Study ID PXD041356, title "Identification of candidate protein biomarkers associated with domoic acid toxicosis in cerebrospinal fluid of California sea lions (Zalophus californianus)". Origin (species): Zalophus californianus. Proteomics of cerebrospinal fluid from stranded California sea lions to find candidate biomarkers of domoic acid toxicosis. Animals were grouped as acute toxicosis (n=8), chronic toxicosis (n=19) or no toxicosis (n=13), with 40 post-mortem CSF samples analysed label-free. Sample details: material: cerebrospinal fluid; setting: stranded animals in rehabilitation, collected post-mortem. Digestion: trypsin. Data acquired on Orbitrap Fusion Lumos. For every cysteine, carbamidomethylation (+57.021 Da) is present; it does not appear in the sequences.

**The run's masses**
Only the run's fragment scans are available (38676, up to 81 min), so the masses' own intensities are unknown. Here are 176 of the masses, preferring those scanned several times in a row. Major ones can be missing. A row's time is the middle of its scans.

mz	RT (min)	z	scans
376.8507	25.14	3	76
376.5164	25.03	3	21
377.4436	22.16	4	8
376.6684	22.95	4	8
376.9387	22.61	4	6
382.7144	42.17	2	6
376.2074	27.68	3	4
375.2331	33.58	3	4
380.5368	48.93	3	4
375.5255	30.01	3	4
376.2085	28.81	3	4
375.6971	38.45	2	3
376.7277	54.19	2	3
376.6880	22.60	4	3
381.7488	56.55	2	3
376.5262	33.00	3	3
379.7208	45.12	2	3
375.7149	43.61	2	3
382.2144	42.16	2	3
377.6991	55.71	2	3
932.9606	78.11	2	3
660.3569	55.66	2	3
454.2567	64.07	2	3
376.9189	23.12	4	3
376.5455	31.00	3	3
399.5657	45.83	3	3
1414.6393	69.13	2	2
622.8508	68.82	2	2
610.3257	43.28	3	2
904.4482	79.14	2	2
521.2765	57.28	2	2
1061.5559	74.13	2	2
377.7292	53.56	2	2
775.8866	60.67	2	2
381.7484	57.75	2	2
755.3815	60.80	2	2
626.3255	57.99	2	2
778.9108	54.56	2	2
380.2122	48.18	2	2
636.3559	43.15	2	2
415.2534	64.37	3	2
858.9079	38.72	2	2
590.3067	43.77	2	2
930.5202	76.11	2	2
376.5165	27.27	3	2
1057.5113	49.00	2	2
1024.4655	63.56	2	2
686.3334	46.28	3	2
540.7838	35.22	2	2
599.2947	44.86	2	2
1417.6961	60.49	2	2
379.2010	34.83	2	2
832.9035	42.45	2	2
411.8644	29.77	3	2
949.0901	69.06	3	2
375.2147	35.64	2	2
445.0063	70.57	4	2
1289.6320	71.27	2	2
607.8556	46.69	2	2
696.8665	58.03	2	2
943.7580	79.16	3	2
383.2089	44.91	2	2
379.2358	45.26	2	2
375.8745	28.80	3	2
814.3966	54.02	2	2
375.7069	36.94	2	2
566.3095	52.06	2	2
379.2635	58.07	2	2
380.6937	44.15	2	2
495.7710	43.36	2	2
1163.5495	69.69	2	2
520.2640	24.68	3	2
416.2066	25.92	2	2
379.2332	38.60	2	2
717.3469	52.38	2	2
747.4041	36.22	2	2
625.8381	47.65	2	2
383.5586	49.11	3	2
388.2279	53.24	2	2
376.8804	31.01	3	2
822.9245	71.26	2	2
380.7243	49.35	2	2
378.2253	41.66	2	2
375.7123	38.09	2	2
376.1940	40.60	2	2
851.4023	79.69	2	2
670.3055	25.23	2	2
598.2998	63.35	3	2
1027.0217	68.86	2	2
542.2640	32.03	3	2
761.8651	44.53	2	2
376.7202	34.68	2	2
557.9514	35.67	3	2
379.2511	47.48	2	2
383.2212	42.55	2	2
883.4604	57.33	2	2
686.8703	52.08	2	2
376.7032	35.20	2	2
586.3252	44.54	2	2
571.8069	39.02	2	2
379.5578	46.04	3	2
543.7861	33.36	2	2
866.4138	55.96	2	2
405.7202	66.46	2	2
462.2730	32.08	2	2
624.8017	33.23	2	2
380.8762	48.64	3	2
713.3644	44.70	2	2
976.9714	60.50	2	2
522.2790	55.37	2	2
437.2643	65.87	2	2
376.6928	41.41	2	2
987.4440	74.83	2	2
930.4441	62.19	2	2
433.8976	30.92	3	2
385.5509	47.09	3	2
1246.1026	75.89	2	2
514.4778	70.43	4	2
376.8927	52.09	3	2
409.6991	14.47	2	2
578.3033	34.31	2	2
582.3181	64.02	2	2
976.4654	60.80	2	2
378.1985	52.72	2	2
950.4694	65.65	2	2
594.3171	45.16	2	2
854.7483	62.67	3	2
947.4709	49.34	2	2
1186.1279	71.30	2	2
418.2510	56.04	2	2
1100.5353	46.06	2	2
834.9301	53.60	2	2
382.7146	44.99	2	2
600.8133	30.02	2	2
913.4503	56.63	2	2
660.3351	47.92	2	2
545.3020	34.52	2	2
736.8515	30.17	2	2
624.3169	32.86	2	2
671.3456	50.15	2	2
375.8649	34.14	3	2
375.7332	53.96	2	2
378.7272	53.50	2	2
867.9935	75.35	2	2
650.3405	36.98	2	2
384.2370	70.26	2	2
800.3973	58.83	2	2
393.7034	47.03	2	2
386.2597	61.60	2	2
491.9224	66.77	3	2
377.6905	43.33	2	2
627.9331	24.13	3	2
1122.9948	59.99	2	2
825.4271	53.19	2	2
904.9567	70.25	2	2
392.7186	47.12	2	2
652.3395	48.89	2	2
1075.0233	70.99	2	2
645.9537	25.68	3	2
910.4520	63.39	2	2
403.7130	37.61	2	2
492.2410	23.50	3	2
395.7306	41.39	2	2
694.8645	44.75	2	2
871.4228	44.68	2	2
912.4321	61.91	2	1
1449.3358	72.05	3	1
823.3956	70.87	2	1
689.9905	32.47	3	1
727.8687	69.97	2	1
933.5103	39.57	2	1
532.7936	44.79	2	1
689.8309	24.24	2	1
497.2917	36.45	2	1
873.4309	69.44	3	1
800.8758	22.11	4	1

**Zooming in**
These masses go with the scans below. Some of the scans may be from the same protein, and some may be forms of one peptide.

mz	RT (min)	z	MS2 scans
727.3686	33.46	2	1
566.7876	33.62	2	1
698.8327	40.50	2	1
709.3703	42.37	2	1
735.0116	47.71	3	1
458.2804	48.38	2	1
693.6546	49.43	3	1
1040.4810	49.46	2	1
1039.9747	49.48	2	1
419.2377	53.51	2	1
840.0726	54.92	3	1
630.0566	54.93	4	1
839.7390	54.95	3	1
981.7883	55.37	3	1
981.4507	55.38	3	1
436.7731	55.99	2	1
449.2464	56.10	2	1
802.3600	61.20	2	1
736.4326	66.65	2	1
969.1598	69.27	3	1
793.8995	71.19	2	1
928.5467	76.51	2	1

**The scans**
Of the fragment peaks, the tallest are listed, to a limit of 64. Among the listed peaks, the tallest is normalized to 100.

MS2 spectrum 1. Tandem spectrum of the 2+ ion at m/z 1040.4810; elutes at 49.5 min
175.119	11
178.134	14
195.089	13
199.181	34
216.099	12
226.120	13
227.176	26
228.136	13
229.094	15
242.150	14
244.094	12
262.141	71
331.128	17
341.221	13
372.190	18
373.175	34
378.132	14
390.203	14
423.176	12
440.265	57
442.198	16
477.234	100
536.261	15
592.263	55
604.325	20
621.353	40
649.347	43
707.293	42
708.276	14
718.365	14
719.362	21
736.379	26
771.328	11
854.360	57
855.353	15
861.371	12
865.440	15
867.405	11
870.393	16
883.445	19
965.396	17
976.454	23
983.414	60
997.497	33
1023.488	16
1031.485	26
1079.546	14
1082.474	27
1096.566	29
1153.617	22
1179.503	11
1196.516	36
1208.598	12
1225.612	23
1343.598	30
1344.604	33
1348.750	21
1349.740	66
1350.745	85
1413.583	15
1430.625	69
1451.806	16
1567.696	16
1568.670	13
Call: ILNNGHSFNVEFDDSQDK at M+1
Estimated confidence: confident
From: Carbonic anhydrase (CA2, A0A6J2EHZ4)
Fragment ions: 195.089 [GH internal] | 199.181 [a2] | 216.099 [SQ internal] | 227.176 [b2] | 228.136 [LN internal] | 229.094 [NN internal] | 244.094 [QD internal] | 262.141 [y2] | 331.128 [DSQ internal] | 341.221 [b3] | 372.190 [y3-H2O] | 373.175 [y3-NH3] | 378.132 [FDD internal] | 390.203 [y3] | 423.176 [NNGH internal] | 477.234 [y4] | 592.263 [y5] | 621.353 [a6] | 649.347 [b6] | 707.293 [y6] | 718.365 [b7-H2O] | 719.362 [b7-NH3] | 736.379 [b7] | 854.360 [y7] | 861.371 [y15-NH3^2+] | 865.440 [b8-H2O] | 883.445 [b8] | 965.396 [y8-H2O] | 983.414 [y8] | 997.497 [b9] | 1031.485 [precursor-NH3^2+] | 1079.546 [b10-NH3] | 1082.474 [y9] | 1096.566 [b10] | 1179.503 [y10-NH3] | 1196.516 [y10] | 1208.598 [b11-NH3] | 1225.612 [b11] | 1343.598 [y11] | 1344.604 [y11 isotope] | 1413.583 [y12-NH3] | 1430.625 [y12] | 1567.696 [y13]

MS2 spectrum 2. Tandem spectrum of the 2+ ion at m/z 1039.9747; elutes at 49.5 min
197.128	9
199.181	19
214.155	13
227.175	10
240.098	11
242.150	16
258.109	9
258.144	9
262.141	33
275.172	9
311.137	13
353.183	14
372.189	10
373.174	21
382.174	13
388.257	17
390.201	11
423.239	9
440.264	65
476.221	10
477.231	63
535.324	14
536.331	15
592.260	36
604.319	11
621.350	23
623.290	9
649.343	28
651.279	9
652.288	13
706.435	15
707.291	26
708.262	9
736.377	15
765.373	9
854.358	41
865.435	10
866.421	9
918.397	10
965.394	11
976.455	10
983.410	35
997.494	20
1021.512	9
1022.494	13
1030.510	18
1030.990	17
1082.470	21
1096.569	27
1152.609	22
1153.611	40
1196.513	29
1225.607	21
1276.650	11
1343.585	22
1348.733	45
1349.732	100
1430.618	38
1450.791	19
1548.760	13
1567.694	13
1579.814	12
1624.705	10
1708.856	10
Call: ILNNGHSFNVEFDDSQDK
Estimated confidence: confident
From: Carbonic anhydrase (CA2, A0A6J2EHZ4)
Fragment ions: 199.181 [a2] | 227.175 [b2] | 262.141 [y2] | 372.189 [y3-H2O] | 373.174 [y3-NH3] | 390.201 [y3] | 477.231 [y4] | 592.260 [y5] | 621.350 [a6] | 649.343 [b6] | 707.291 [y6] | 736.377 [b7] | 854.358 [y7] | 865.435 [b8-H2O] | 866.421 [b8-NH3] | 918.397 [y16-NH3^2+] | 965.394 [y8-H2O] | 983.410 [y8] | 997.494 [b9] | 1030.990 [precursor-H2O^2+] | 1082.470 [y9] | 1096.569 [b10] | 1196.513 [y10] | 1225.607 [b11] | 1343.585 [y11] | 1430.618 [y12] | 1567.694 [y13] | 1624.705 [y14]

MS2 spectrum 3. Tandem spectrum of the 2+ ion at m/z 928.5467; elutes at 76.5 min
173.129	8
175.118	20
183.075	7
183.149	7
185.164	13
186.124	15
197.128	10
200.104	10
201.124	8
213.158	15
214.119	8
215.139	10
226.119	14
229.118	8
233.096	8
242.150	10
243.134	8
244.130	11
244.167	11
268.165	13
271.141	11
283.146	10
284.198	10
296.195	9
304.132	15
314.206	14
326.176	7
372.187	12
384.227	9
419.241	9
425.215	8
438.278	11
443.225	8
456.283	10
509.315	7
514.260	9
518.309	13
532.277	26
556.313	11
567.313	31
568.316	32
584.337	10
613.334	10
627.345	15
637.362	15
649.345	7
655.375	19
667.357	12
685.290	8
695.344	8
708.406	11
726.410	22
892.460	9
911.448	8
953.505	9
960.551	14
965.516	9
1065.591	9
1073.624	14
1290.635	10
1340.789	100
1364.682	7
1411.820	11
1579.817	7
Call: VLTMAPGLITLEVVPFR
Estimated confidence: confident
From: Bifunctional 3'-phosphoadenosine 5'-phosphosulfate synthase 1 (PAPSS1, A0A6J2DHA1)
Fragment ions: 175.118 [y1] | 185.164 [a2] | 213.158 [b2] | 226.119 [APG internal] | 268.165 [PGL internal] | 284.198 [GLI internal] | 296.195 [b3-H2O] | 304.132 [TMA internal] | 314.206 [b3] | 419.241 [y3] | 518.309 [y4] | 613.334 [b6] | 960.551 [y8] | 1073.624 [y9] | 1340.789 [y12] | 1411.820 [y13]

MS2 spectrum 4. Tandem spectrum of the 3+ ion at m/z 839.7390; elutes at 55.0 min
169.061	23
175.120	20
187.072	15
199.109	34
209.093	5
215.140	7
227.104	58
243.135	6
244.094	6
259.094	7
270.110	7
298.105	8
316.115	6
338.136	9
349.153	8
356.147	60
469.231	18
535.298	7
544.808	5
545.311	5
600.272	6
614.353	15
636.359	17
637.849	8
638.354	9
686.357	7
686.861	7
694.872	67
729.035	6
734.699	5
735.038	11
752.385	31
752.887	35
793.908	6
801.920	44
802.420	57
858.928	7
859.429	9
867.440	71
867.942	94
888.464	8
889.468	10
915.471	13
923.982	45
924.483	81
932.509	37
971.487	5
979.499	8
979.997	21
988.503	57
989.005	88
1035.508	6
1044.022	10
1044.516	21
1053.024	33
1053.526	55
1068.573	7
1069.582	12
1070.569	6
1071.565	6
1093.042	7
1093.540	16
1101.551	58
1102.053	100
Call: EGEPEELMVDNWRPAQPLHNR
Estimated confidence: confident
From: Carbonic anhydrase (CA2, A0A6J2EHZ4)
Fragment ions: 169.061 [b2-H2O] | 175.120 [y1] | 187.072 [b2] | 199.109 [EP-CO internal] | 209.093 [EP-H2O internal] | 215.140 [EL-CO internal] | 227.104 [EP internal] | 243.135 [EL internal] | 259.094 [EE internal] | 298.105 [b3-H2O] | 316.115 [b3] | 338.136 [EPE-H2O internal] | 356.147 [EPE internal] | 469.231 [PEEL internal] | 544.808 [y9^2+] | 545.311 [y9^2+ isotope] | 600.272 [PEELM internal] | 636.359 [y5] | 637.849 [y10^2+] | 638.354 [y10^2+ isotope] | 686.357 [y11-NH3^2+] | 686.861 [y11-NH3^2+ isotope] | 694.872 [y11^2+] | 734.699 [y18^3+] | 735.038 [y18^3+ isotope] | 752.385 [y12^2+] | 752.887 [y12^2+ isotope] | 801.920 [y13^2+] | 802.420 [y13^2+ isotope] | 858.928 [y14-NH3^2+] | 859.429 [y14-NH3^2+ isotope] | 867.440 [y14^2+] | 867.942 [y14^2+ isotope] | 923.982 [y15^2+] | 924.483 [y15^2+ isotope] | 932.509 [y8] | 979.499 [y16-H2O^2+] | 979.997 [y16-NH3^2+] | 988.503 [y16^2+] | 989.005 [y16^2+ isotope] | 1044.022 [y17-H2O^2+] | 1044.516 [y17-NH3^2+] | 1053.024 [y17^2+] | 1053.526 [y17^2+ isotope] | 1093.042 [y18-NH3^2+] | 1093.540 [y18-NH3^2+ isotope] | 1101.551 [y18^2+] | 1102.053 [y18^2+ isotope]

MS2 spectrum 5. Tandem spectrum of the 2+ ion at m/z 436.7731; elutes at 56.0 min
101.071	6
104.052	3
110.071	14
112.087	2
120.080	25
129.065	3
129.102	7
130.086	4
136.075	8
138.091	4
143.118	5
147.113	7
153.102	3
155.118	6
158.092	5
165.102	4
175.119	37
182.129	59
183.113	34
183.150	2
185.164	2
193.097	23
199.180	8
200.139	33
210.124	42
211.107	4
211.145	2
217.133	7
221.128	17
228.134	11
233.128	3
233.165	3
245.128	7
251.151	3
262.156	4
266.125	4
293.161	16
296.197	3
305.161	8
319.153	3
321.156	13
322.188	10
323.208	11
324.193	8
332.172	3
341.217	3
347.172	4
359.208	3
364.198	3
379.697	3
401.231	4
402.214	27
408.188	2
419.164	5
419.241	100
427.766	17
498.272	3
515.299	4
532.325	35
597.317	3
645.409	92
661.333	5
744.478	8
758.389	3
Call: QVLLPFR
Estimated confidence: confident
From: 2-oxoglutarate dehydrogenase-like, mitochondrial (OGDHL, A0A6J2DDT3)
Fragment ions: 101.071 [a1] | 112.087 [Imm-R-NH3] | 120.080 [Imm-F] | 158.092 [y1-NH3] | 175.119 [y1] | 183.150 [LP-CO internal] | 200.139 [a2] | 210.124 [b2-H2O] | 211.107 [b2-NH3] | 211.145 [LP internal] | 217.133 [PF-CO internal] | 228.134 [b2] | 245.128 [PF internal] | 305.161 [y2-NH3] | 322.188 [y2] | 323.208 [y5^2+] | 324.193 [b3-NH3] | 341.217 [b3] | 401.231 [y3-H2O] | 402.214 [y3-NH3] | 419.241 [y3] | 427.766 [precursor-H2O^2+] | 515.299 [y4-NH3] | 532.325 [y4] | 645.409 [y5] | 744.478 [y6]

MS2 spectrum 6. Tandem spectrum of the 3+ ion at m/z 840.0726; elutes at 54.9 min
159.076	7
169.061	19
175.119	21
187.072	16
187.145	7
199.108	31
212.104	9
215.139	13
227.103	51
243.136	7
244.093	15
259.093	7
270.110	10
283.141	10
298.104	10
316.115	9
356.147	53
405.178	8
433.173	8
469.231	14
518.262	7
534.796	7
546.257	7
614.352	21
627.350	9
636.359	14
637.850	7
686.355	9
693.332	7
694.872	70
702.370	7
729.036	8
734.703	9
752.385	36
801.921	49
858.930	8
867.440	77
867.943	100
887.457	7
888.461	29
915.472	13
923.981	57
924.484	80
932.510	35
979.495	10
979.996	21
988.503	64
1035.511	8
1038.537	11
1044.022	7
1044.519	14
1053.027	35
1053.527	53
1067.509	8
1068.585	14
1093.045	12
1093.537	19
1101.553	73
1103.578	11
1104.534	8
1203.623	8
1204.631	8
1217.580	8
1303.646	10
Call: EGEPEELMVDNWRPAQPLHNR at M+1
Estimated confidence: confident
From: Carbonic anhydrase (CA2, A0A6J2EHZ4)
Fragment ions: 159.076 [a2] | 169.061 [b2-H2O] | 175.119 [y1] | 187.072 [b2] | 199.108 [EP-CO internal] | 215.139 [EL-CO internal] | 227.103 [EP internal] | 243.136 [EL internal] | 259.093 [EE internal] | 298.104 [b3-H2O] | 316.115 [b3] | 356.147 [EPE internal] | 469.231 [PEEL internal] | 636.359 [y5] | 637.850 [y10^2+] | 686.355 [y11-NH3^2+] | 694.872 [y11^2+] | 734.703 [y18^3+] | 752.385 [y12^2+] | 801.921 [y13^2+] | 858.930 [y14-NH3^2+] | 867.440 [y14^2+] | 867.943 [y14^2+ isotope] | 923.981 [y15^2+] | 924.484 [y15^2+ isotope] | 932.510 [y8] | 979.495 [y16-H2O^2+] | 979.996 [y16-NH3^2+] | 988.503 [y16^2+] | 1044.022 [y17-H2O^2+] | 1044.519 [y17-NH3^2+] | 1053.027 [y17^2+] | 1053.527 [y17^2+ isotope] | 1093.045 [y18-NH3^2+] | 1093.537 [y18-NH3^2+ isotope] | 1101.553 [y18^2+]

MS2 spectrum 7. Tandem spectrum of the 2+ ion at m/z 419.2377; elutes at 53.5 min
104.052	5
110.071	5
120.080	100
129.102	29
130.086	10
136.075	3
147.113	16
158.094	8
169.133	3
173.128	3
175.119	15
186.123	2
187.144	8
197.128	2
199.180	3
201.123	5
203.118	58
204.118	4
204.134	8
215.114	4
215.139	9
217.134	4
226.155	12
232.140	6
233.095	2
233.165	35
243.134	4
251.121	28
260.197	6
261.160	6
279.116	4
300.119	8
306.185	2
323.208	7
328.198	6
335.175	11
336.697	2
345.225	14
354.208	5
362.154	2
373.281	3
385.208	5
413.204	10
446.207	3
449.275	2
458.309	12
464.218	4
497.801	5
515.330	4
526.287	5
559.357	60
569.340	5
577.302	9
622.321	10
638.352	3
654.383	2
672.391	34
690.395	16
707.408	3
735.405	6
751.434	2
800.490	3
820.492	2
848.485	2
Call: FMTILGR
Estimated confidence: confident
From: 2-oxoglutarate dehydrogenase-like, mitochondrial (OGDHL, A0A6J2DDT3)
Fragment ions: 104.052 [Imm-M] | 120.080 [Imm-F] | 158.094 [y1-NH3] | 175.119 [y1] | 187.144 [TI-CO internal] | 197.128 [TI-H2O internal] | 215.114 [y2-NH3] | 215.139 [TI internal] | 232.140 [y2] | 233.095 [MT internal] | 251.121 [a2] | 279.116 [b2] | 328.198 [y3-NH3] | 336.697 [y6-H2O^2+] | 345.225 [y3] | 362.154 [b3-H2O] | 458.309 [y4] | 559.357 [y5] | 672.391 [y6-H2O] | 690.395 [y6]

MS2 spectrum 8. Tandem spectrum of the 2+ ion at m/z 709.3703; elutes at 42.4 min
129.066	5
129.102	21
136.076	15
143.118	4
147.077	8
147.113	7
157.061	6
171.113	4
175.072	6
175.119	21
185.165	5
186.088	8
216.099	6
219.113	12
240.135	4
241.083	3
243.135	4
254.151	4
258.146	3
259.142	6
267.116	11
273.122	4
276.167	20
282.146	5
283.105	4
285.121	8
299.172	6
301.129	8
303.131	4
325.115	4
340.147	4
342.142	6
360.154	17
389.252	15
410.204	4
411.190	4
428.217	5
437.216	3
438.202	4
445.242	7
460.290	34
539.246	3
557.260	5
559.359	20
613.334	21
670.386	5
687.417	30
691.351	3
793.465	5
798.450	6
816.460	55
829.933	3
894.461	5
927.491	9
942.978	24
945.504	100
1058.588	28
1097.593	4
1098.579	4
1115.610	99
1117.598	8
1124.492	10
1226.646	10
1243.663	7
Call: SSQGLEEQVAITR
Estimated confidence: confident
From: 2-oxoglutarate dehydrogenase-like, mitochondrial (OGDHL, A0A6J2DDT3)
Fragment ions: 143.118 [GL-CO internal] | 147.077 [a2] | 157.061 [b2-H2O] | 171.113 [GL internal] | 175.072 [b2] | 175.119 [y1] | 186.088 [QG internal] | 216.099 [SQ internal] | 243.135 [LE internal] | 259.142 [y2-NH3] | 273.122 [SQG internal] | 276.167 [y2] | 285.121 [b3-H2O] | 299.172 [QGL internal] | 303.131 [b3] | 342.142 [b4-H2O] | 360.154 [b4] | 389.252 [y3] | 428.217 [QGLE internal] | 460.290 [y4] | 559.359 [y5] | 613.334 [y11-H2O^2+] | 670.386 [y6-NH3] | 687.417 [y6] | 798.450 [y7-H2O] | 816.460 [y7] | 927.491 [y8-H2O] | 945.504 [y8] | 1058.588 [y9] | 1097.593 [y10-H2O] | 1098.579 [y10-NH3] | 1115.610 [y10] | 1226.646 [y11-NH3] | 1243.663 [y11]

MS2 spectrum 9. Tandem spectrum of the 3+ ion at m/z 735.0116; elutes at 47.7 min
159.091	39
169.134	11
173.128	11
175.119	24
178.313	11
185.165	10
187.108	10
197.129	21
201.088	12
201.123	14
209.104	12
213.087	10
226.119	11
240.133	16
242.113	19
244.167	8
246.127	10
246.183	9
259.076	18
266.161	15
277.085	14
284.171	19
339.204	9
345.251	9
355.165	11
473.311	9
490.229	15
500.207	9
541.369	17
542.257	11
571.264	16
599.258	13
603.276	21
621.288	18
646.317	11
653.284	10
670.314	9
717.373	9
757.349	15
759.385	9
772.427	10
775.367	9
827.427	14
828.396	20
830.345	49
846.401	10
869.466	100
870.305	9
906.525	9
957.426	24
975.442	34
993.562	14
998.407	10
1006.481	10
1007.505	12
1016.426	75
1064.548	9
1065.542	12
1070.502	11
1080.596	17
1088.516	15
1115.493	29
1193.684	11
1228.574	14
Call: EAEKYPGAELVWCQEEHK
Estimated confidence: confident
From: 2-oxoglutarate dehydrogenase-like, mitochondrial (OGDHL, A0A6J2DDT3)
Fragment ions: 159.091 [Imm-W] | 201.088 [b2] | 226.119 [PGA internal] | 266.161 [y2-H2O] | 284.171 [y2] | 500.207 [y7-NH3^2+] | 542.257 [y4] | 603.276 [b5-H2O] | 621.288 [b5] | 653.284 [y5-NH3] | 670.314 [y5] | 757.349 [b7-H2O] | 775.367 [b7] | 828.396 [b8-H2O] | 830.345 [y6] | 846.401 [b8] | 957.426 [b9-H2O] | 975.442 [b9] | 998.407 [y7-H2O] | 1016.426 [y7] | 1070.502 [b10-H2O] | 1088.516 [b10] | 1115.493 [y8] | 1228.574 [y9]

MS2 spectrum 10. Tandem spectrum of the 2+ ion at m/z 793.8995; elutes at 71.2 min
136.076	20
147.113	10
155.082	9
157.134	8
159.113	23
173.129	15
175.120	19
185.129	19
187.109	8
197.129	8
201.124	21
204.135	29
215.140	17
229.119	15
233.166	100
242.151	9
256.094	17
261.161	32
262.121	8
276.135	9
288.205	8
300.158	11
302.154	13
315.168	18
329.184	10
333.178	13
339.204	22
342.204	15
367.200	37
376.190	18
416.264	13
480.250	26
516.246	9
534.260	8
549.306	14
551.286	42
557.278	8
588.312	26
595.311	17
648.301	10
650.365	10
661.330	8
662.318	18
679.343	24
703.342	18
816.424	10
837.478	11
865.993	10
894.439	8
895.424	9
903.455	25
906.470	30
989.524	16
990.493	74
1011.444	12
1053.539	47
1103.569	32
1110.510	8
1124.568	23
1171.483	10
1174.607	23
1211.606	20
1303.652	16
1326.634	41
Call: FLDSAFNLQAFEGK
Estimated confidence: confident
From: 2-oxoglutarate dehydrogenase-like, mitochondrial (OGDHL, A0A6J2DDT3)
Fragment ions: 147.113 [y1] | 187.109 [y2-NH3] | 201.124 [LD-CO internal] | 204.135 [y2] | 229.119 [LD internal] | 233.166 [a2] | 242.151 [LQ internal] | 261.161 [b2] | 262.121 [FN internal] | 315.168 [y3-H2O] | 333.178 [y3] | 376.190 [b3] | 480.250 [y4] | 516.246 [b5-H2O] | 534.260 [b5] | 551.286 [y5] | 661.330 [y6-H2O] | 662.318 [y6-NH3] | 679.343 [y6] | 906.470 [y8] | 1053.539 [y9] | 1124.568 [y10] | 1211.606 [y11] | 1326.634 [y12]
Likely interfering peptide: LAVEALSSLDGDLAGR, charge 2, m/z 793.93; its peaks: 175.120 [y1] | 185.129 [b2] | 416.264 [y4] | 588.312 [y6] | 703.342 [y7] | 816.424 [y8] | 903.455 [y9] | 990.493 [y10] | 1103.569 [y11] | 1174.607 [y12] | 1303.652 [y13]

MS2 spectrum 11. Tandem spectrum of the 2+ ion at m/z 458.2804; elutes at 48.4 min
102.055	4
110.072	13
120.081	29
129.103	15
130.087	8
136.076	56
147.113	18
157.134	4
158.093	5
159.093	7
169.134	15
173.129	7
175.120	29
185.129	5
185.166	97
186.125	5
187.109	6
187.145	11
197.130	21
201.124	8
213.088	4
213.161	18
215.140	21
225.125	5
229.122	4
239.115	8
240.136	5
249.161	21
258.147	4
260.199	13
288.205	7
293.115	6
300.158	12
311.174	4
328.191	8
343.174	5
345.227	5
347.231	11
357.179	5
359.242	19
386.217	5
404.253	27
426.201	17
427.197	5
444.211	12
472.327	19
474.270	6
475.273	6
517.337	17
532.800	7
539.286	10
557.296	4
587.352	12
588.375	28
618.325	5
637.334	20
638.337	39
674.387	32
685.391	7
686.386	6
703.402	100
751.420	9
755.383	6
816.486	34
Call: VLDALGSIK
Estimated confidence: confident
From: Carbonic anhydrase (CA2, A0A6J2EHZ4)
Fragment ions: 129.103 [y1-H2O] | 130.087 [y1-NH3] | 147.113 [y1] | 185.166 [a2] | 213.161 [b2] | 240.136 [LGS-H2O internal] | 258.147 [LGS internal] | 260.199 [y2] | 300.158 [LDA internal] | 328.191 [b3] | 347.231 [y3] | 357.179 [DALG internal] | 404.253 [y4] | 517.337 [y5] | 588.375 [y6] | 685.391 [y7-H2O] | 703.402 [y7] | 816.486 [y8]

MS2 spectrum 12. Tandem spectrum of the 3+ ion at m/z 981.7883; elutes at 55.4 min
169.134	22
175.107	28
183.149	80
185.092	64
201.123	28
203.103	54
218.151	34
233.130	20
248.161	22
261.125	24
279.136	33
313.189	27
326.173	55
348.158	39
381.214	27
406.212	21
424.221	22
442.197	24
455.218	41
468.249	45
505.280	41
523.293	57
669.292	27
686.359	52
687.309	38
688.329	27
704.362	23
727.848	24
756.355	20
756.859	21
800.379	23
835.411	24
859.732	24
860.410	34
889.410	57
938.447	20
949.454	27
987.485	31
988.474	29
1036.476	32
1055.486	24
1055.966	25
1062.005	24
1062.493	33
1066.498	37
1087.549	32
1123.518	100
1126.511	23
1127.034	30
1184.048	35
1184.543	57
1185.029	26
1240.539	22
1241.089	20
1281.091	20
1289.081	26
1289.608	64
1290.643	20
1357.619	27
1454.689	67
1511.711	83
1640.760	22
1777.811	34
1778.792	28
Call: TTYPIDETMIHEGPPHSSNFGYSYAK at M+1
Estimated confidence: confident
From: GDP-L-fucose synthase (GFUS, A0A6J2DZH2)
Fragment ions: 175.107 [a2] | 185.092 [b2-H2O] | 201.123 [y2-NH3] | 203.103 [b2] | 218.151 [y2] | 233.130 [YP-CO internal] | 261.125 [YP internal] | 326.173 [PID internal] | 348.158 [b3-H2O] | 381.214 [y3] | 455.218 [PIDE internal] | 468.249 [y4] | 687.309 [PIDETM internal] | 688.329 [y6] | 727.848 [y13^2+] | 756.355 [y14^2+] | 756.859 [y14^2+ isotope] | 835.411 [y7] | 859.732 [y23^3+] | 889.410 [y16^2+] | 949.454 [y8] | 988.474 [b18-H2O^2+] | 1036.476 [y9] | 1062.005 [y19^2+] | 1123.518 [y10] | 1126.511 [y20^2+] | 1184.048 [y21^2+] | 1184.543 [y21^2+ isotope] | 1240.539 [y22^2+] | 1289.081 [y23^2+] | 1357.619 [y12] | 1454.689 [y13] | 1511.711 [y14] | 1640.760 [y15] | 1777.811 [y16]

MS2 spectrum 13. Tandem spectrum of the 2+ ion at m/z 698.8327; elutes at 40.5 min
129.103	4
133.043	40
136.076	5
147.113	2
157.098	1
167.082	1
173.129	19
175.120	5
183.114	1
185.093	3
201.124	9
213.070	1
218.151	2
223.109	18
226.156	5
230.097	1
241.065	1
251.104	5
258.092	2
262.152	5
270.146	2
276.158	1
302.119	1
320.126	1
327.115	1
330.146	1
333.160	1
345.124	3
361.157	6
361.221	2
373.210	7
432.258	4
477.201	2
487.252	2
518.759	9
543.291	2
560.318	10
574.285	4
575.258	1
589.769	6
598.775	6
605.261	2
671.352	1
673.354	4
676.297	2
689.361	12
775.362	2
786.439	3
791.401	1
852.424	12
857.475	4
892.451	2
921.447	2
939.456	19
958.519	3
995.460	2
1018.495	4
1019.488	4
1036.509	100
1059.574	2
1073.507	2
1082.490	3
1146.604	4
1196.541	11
Call: SLCPSYEQAVSR
Estimated confidence: confident
From: Carbonic anhydrase (CA2, A0A6J2EHZ4)
Fragment ions: 133.043 [Imm-C(cam)] | 136.076 [Imm-Y] | 157.098 [PS-CO internal] | 167.082 [PS-H2O internal] | 173.129 [a2] | 175.120 [y1] | 183.114 [b2-H2O] | 185.093 [PS internal] | 201.124 [b2] | 223.109 [SY-CO internal] | 230.097 [CP-CO internal] | 251.104 [SY internal] | 258.092 [CP internal] | 262.152 [y2] | 327.115 [CPS-H2O internal] | 333.160 [a3] | 345.124 [CPS internal] | 361.157 [b3] | 361.221 [y3] | 432.258 [y4] | 477.201 [PSYE internal] | 518.759 [y9^2+] | 543.291 [y5-NH3] | 560.318 [y5] | 589.769 [y10-H2O^2+] | 598.775 [y10^2+] | 605.261 [PSYEQ internal] | 671.352 [y6-H2O] | 676.297 [PSYEQA internal] | 689.361 [y6] | 852.424 [y7] | 921.447 [y8-H2O] | 939.456 [y8] | 1018.495 [y9-H2O] | 1019.488 [y9-NH3] | 1036.509 [y9] | 1196.541 [y10]

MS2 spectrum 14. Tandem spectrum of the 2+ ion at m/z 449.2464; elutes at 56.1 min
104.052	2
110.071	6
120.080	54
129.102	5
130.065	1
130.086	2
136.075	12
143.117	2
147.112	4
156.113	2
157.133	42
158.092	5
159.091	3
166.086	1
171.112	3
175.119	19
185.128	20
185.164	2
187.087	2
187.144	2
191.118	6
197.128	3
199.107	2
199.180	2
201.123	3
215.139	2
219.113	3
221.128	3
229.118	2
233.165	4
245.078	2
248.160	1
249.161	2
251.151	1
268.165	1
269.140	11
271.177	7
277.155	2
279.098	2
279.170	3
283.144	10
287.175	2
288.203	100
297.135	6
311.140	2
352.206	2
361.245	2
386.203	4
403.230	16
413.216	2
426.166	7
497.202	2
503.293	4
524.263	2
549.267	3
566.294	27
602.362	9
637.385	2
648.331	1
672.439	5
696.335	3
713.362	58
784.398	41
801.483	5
Call: LAFYDLR
Estimated confidence: confident
From: 2-oxoglutarate dehydrogenase-like, mitochondrial (OGDHL, A0A6J2DDT3)
Fragment ions: 120.080 [Imm-F] | 136.075 [Imm-Y] | 157.133 [a2] | 158.092 [y1-NH3] | 175.119 [y1] | 185.128 [b2] | 191.118 [AF-CO internal] | 201.123 [DL-CO internal] | 219.113 [AF internal] | 229.118 [DL internal] | 271.177 [y2-NH3] | 279.098 [YD internal] | 283.144 [FY-CO internal] | 288.203 [y2] | 311.140 [FY internal] | 386.203 [y3-NH3] | 403.230 [y3] | 426.166 [FYD internal] | 497.202 [AFYD internal] | 549.267 [y4-NH3] | 566.294 [y4] | 696.335 [y5-NH3] | 713.362 [y5] | 784.398 [y6]

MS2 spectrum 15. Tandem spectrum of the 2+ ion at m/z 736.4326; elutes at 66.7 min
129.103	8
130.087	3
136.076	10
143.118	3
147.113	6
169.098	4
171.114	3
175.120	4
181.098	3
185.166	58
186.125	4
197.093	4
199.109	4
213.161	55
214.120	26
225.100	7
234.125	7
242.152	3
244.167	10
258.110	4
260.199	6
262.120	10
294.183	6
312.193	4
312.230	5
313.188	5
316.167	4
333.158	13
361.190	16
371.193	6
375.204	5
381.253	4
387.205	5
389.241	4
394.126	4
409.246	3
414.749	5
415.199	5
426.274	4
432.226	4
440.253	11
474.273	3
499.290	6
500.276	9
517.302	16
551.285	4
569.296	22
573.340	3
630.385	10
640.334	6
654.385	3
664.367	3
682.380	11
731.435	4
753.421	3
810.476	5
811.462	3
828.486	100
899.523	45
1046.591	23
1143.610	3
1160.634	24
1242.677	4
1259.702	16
Call: LVVNFAPTIQEIK
Estimated confidence: confident
From: Neuronal growth regulator 1 (NEGR1, A0A6J2F540)
Fragment ions: 129.103 [y1-H2O] | 130.087 [y1-NH3] | 147.113 [y1] | 169.098 [AP internal] | 171.114 [PT-CO internal] | 181.098 [PT-H2O internal] | 185.166 [a2] | 186.125 [VN-CO internal] | 199.109 [PT internal] | 213.161 [b2] | 214.120 [VN internal] | 234.125 [NF-CO internal] | 242.152 [IQ internal] | 258.110 [QE internal] | 260.199 [y2] | 262.120 [NF internal] | 294.183 [PTI-H2O internal] | 312.193 [PTI internal] | 312.230 [b3] | 313.188 [VVN internal] | 316.167 [FAP internal] | 333.158 [NFA internal] | 361.190 [VNF internal] | 371.193 [IQE internal] | 389.241 [y3] | 409.246 [b4-NH3] | 414.749 [y7^2+] | 426.274 [b4] | 432.226 [VNFA internal] | 440.253 [PTIQ internal] | 499.290 [y4-H2O] | 500.276 [y4-NH3] | 517.302 [y4] | 569.296 [PTIQE internal] | 573.340 [b5] | 630.385 [y5] | 682.380 [PTIQEI internal] | 731.435 [y6] | 810.476 [y7-H2O] | 811.462 [y7-NH3] | 828.486 [y7] | 899.523 [y8] | 1046.591 [y9] | 1143.610 [y10-NH3] | 1160.634 [y10] | 1242.677 [y11-NH3] | 1259.702 [y11]

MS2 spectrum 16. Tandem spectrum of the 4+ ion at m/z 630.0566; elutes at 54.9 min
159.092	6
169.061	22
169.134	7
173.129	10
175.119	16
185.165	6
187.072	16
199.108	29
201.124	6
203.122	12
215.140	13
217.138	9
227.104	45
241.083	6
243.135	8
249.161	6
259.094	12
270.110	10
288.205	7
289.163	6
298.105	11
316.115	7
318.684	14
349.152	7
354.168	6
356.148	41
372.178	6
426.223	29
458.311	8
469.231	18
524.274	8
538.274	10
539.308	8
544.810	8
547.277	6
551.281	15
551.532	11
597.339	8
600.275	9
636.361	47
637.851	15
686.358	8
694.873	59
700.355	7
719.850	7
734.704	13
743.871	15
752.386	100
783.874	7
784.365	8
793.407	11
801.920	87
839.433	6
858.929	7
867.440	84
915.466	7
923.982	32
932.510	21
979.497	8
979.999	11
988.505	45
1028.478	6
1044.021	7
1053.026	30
The same neutral mass as scan 4, in a different charge state and at about the same time. The peaks in common include scan 4's y11^2+, y12^2+, y13^2+, y14^2+, y15^2+, y16^2+, y17^2+ and y18^3+.
Call: EGEPEELMVDNWRPAQPLHNR
Estimated confidence: confident
From: Carbonic anhydrase (CA2, A0A6J2EHZ4)
Fragment ions: 159.092 [Imm-W] | 169.061 [b2-H2O] | 175.119 [y1] | 187.072 [b2] | 199.108 [EP-CO internal] | 215.140 [EL-CO internal] | 227.104 [EP internal] | 241.083 [EE-H2O internal] | 243.135 [EL internal] | 259.094 [EE internal] | 289.163 [y2] | 298.105 [b3-H2O] | 316.115 [b3] | 318.684 [y5^2+] | 354.168 [EEL-H2O internal] | 356.148 [EPE internal] | 372.178 [EEL internal] | 426.223 [y3] | 469.231 [PEEL internal] | 539.308 [y4] | 544.810 [y9^2+] | 551.281 [y18^4+] | 551.532 [y18^4+ isotope] | 600.275 [PEELM internal] | 636.361 [y5] | 637.851 [y10^2+] | 686.358 [y11-NH3^2+] | 694.873 [y11^2+] | 734.704 [y18^3+] | 743.871 [y12-NH3^2+] | 752.386 [y12^2+] | 793.407 [y13-NH3^2+] | 801.920 [y13^2+] | 858.929 [y14-NH3^2+] | 867.440 [y14^2+] | 923.982 [y15^2+] | 932.510 [y8] | 979.497 [y16-H2O^2+] | 979.999 [y16-NH3^2+] | 988.505 [y16^2+] | 1044.021 [y17-H2O^2+] | 1053.026 [y17^2+]

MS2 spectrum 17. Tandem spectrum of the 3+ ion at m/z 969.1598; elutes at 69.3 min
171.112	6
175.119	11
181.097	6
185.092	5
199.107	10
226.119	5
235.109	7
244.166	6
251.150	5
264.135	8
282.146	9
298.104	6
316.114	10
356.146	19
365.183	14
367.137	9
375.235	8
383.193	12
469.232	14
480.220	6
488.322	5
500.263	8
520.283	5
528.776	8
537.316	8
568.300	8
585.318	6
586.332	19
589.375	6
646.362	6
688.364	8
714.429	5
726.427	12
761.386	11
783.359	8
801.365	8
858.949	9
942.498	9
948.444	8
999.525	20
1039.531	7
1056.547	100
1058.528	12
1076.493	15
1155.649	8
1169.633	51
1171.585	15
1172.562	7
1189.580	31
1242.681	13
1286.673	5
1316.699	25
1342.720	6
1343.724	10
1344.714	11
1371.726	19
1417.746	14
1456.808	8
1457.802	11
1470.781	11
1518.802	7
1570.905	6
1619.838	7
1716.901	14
Call: EADLDKEFQLPTTTFIGGSEHTLSLR
Estimated confidence: confident
From: 2-oxoglutarate dehydrogenase-like, mitochondrial (OGDHL, A0A6J2DDT3)
Fragment ions: 171.112 [IG internal] | 175.119 [y1] | 181.097 [PT-H2O internal] | 199.107 [PT internal] | 298.104 [b3-H2O] | 316.114 [b3] | 375.235 [y3] | 488.322 [y4] | 500.263 [y9^2+] | 528.776 [y10^2+] | 585.318 [y11^2+] | 589.375 [y5] | 726.427 [y6] | 783.359 [b7-H2O] | 801.365 [b7] | 858.949 [y16^2+] | 942.498 [y8] | 948.444 [b8] | 999.525 [y9] | 1039.531 [y10-NH3] | 1056.547 [y10] | 1076.493 [b9] | 1169.633 [y11] | 1172.562 [b10-NH3] | 1189.580 [b10] | 1286.673 [y23-H2O^2+] | 1316.699 [y12] | 1417.746 [y13] | 1518.802 [y14] | 1619.838 [y15] | 1716.901 [y16]

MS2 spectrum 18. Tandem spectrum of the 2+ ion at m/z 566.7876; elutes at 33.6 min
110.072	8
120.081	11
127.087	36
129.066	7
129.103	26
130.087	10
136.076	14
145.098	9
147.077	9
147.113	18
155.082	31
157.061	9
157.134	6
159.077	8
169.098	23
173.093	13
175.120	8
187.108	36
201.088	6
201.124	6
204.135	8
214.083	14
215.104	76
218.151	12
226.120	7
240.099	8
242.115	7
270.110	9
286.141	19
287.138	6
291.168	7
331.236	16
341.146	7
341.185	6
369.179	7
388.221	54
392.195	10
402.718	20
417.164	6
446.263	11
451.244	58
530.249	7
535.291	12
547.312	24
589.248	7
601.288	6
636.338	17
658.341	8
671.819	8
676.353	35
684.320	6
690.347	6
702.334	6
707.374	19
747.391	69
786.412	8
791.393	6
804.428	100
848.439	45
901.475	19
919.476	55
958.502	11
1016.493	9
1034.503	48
Call: SSGPPATFPSGK
Estimated confidence: confident
From: 2-oxoglutarate dehydrogenase-like, mitochondrial (OGDHL, A0A6J2DDT3)
Fragment ions: 120.081 [Imm-F] | 129.103 [y1-H2O] | 130.087 [y1-NH3] | 147.077 [a2] | 147.113 [y1] | 157.061 [b2-H2O] | 187.108 [y2-NH3] | 204.135 [y2] | 214.083 [b3-H2O] | 242.115 [SGP internal] | 291.168 [y3] | 388.221 [y4] | 402.718 [y8^2+] | 451.244 [y9^2+] | 535.291 [y5] | 636.338 [y6] | 690.347 [y7-NH3] | 707.374 [y7] | 786.412 [y8-H2O] | 804.428 [y8] | 901.475 [y9] | 958.502 [y10]
Likely interfering peptide: VDATAETDLAK, charge 2, m/z 567.29; its peaks: 215.104 [b2] | 218.151 [y2] | 286.141 [b3] | 331.236 [y3] | 446.263 [y4] | 547.312 [y5] | 676.353 [y6] | 747.391 [y7] | 848.439 [y8] | 919.476 [y9] | 1034.503 [y10]

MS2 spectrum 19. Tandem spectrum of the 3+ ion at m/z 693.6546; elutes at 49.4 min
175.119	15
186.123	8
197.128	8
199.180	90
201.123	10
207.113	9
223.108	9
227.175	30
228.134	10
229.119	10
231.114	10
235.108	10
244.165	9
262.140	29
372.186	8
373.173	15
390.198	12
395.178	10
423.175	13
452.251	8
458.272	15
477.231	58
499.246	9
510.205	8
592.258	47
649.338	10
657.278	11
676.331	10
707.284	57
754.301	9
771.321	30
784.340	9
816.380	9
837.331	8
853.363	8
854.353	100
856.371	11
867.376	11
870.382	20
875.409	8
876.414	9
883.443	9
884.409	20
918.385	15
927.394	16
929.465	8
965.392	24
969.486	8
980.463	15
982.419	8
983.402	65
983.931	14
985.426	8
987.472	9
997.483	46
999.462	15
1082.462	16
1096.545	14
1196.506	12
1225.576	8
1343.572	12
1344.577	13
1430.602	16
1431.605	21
The same neutral mass as scan 2, at another charge and at about the same time. Recurring here: scan 2's y5, y6, y7, y8, y9, y10, y11 and y12.
Call: ILNNGHSFNVEFDDSQDK
Estimated confidence: confident
From: Carbonic anhydrase (CA2, A0A6J2EHZ4)
Fragment ions: 199.180 [a2] | 201.123 [VE-CO internal] | 207.113 [SF-CO internal] | 227.175 [b2] | 228.134 [LN internal] | 229.119 [VE internal] | 235.108 [SF internal] | 262.140 [y2] | 372.186 [y3-H2O] | 373.173 [y3-NH3] | 390.198 [y3] | 423.175 [NNGH internal] | 477.231 [y4] | 499.246 [b9^2+] | 592.258 [y5] | 649.338 [b6] | 707.284 [y6] | 784.340 [y13^2+] | 837.331 [y7-NH3] | 854.353 [y7] | 883.443 [b8] | 918.385 [y16-NH3^2+] | 965.392 [y8-H2O] | 969.486 [a9] | 980.463 [b9-NH3] | 983.402 [y8] | 997.483 [b9] | 1082.462 [y9] | 1096.545 [b10] | 1196.506 [y10] | 1343.572 [y11] | 1344.577 [y11 isotope] | 1430.602 [y12] | 1431.605 [y12 isotope]

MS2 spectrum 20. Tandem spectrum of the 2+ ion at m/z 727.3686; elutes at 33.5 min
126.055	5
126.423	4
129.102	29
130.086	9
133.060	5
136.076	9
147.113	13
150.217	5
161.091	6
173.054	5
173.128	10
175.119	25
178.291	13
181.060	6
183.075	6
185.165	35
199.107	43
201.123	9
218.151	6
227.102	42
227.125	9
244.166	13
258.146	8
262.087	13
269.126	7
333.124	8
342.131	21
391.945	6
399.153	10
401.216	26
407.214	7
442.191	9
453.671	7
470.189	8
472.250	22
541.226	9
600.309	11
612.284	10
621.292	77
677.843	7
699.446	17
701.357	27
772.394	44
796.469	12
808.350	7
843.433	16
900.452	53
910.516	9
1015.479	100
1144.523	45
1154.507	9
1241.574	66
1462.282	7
Call: VIPEDGAATQAPER
Estimated confidence: confident
From: 2-oxoglutarate dehydrogenase-like, mitochondrial (OGDHL, A0A6J2DDT3)
Fragment ions: 173.054 [DG internal] | 175.119 [y1] | 185.165 [a2] | 199.107 [PE-CO internal] | 227.102 [PE internal] | 342.131 [PED internal] | 399.153 [PEDG internal] | 401.216 [y3] | 470.189 [PEDGA internal] | 472.250 [y4] | 541.226 [PEDGAA internal] | 600.309 [y5] | 612.284 [y12-H2O^2+] | 621.292 [y12^2+] | 701.357 [y6] | 772.394 [y7] | 843.433 [y8] | 900.452 [y9] | 1015.479 [y10] | 1144.523 [y11] | 1241.574 [y12]

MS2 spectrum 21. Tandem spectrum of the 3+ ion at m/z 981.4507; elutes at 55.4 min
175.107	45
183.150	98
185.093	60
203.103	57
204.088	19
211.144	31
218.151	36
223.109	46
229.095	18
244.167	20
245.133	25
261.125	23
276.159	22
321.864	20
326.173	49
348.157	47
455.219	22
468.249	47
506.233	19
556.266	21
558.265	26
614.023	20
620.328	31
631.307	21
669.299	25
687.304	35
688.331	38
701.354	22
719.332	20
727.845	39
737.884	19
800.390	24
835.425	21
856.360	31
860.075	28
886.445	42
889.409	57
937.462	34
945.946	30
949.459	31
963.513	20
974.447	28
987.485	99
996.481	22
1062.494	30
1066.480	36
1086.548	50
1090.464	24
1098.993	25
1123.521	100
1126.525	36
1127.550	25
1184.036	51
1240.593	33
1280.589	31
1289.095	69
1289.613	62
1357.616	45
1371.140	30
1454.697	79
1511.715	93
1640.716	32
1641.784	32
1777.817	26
Call: TTYPIDETMIHEGPPHSSNFGYSYAK
Estimated confidence: confident
From: GDP-L-fucose synthase (GFUS, A0A6J2DZH2)
Fragment ions: 175.107 [a2] | 183.150 [PI-CO internal] | 185.093 [b2-H2O] | 203.103 [b2] | 211.144 [PI internal] | 218.151 [y2] | 245.133 [MI internal] | 261.125 [YP internal] | 326.173 [PID internal] | 348.157 [b3-H2O] | 455.219 [PIDE internal] | 468.249 [y4] | 556.266 [PIDET internal] | 631.307 [y5] | 687.304 [PIDETM internal] | 688.331 [y6] | 719.332 [y13-NH3^2+] | 727.845 [y13^2+] | 889.409 [y16^2+] | 945.946 [y17^2+] | 949.459 [y8] | 1123.521 [y10] | 1126.525 [y20^2+] | 1184.036 [y21^2+] | 1240.593 [y22^2+] | 1280.589 [y23-NH3^2+] | 1289.095 [y23^2+] | 1357.616 [y12] | 1454.697 [y13] | 1511.715 [y14] | 1640.716 [y15] | 1777.817 [y16]

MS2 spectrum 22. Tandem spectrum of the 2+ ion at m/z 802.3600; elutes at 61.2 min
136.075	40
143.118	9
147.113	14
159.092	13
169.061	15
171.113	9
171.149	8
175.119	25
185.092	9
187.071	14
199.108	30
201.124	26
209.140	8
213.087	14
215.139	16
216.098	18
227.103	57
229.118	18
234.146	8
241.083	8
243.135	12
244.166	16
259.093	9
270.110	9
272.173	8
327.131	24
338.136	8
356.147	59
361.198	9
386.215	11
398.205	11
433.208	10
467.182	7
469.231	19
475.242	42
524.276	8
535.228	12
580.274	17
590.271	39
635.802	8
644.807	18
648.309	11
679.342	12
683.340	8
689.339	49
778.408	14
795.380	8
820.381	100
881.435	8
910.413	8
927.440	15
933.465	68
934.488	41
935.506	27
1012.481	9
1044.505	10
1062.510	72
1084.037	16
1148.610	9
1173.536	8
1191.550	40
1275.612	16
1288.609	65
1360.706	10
Relative to scan 4, this peptide measures about 913.49 Da lighter. Shared peaks include that scan's b2 and y1. Shifted by that mass, divided by the ion's charge: scan 4's y18^2+ to 644.807 (y10^2+ here).
Call: EGEPEELMVDNWR
Estimated confidence: confident
From: Carbonic anhydrase (CA2, A0A6J2EHZ4)
Fragment ions: 159.092 [Imm-W] | 169.061 [b2-H2O] | 175.119 [y1] | 187.071 [b2] | 199.108 [EP-CO internal] | 215.139 [EL-CO internal] | 227.103 [EP internal] | 241.083 [EE-H2O internal] | 243.135 [EL internal] | 259.093 [EE internal] | 338.136 [EPE-H2O internal] | 356.147 [EPE internal] | 361.198 [y2] | 469.231 [PEEL internal] | 475.242 [y3] | 590.271 [y4] | 635.802 [y10-H2O^2+] | 644.807 [y10^2+] | 689.339 [y5] | 820.381 [y6] | 933.465 [y7] | 1044.505 [y8-H2O] | 1062.510 [y8] | 1173.536 [y9-H2O] | 1191.550 [y9] | 1288.609 [y10]

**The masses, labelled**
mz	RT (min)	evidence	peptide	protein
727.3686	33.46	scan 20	VIPEDGAATQAPER	OGDHL
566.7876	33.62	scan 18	SSGPPATFPSGK	OGDHL
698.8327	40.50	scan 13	SLCPSYEQAVSR	CA2
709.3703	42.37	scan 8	SSQGLEEQVAITR	OGDHL
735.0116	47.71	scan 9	EAEKYPGAELVWCQEEHK	OGDHL
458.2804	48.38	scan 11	VLDALGSIK	CA2
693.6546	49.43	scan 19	ILNNGHSFNVEFDDSQDK	CA2
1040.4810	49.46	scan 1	ILNNGHSFNVEFDDSQDK at M+1	CA2
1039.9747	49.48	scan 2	ILNNGHSFNVEFDDSQDK	CA2
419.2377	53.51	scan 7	FMTILGR	OGDHL
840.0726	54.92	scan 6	EGEPEELMVDNWRPAQPLHNR at M+1	CA2
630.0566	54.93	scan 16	EGEPEELMVDNWRPAQPLHNR	CA2
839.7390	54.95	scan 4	EGEPEELMVDNWRPAQPLHNR	CA2
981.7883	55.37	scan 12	TTYPIDETMIHEGPPHSSNFGYSYAK at M+1	GFUS
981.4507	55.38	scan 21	TTYPIDETMIHEGPPHSSNFGYSYAK	GFUS
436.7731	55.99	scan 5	QVLLPFR	OGDHL
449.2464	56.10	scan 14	LAFYDLR	OGDHL
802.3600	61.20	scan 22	EGEPEELMVDNWR	CA2
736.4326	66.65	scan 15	LVVNFAPTIQEIK	NEGR1
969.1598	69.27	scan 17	EADLDKEFQLPTTTFIGGSEHTLSLR	OGDHL
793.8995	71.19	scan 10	FLDSAFNLQAFEGK	OGDHL
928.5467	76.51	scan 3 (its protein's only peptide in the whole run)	VLTMAPGLITLEVVPFR	PAPSS1 (rests on one peptide)

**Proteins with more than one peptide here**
- Scans 1, 2, 4, 6, 11, 13, 16, 19 and 22: 5 peptides of Carbonic anhydrase (CA2, A0A6J2EHZ4). These scans cover residues 46-57, 59-76, 159-167 and 233-253 of its 260 residues.
- Scans 5, 7, 8, 9, 10, 14, 17, 18 and 20: 9 peptides of 2-oxoglutarate dehydrogenase-like, mitochondrial (OGDHL, A0A6J2DDT3). These scans cover residues 103-114, 225-257, 897-903, 936-949, 969-981, 996-1013, 1025-1031 and 1061-1074 of its 1076 residues.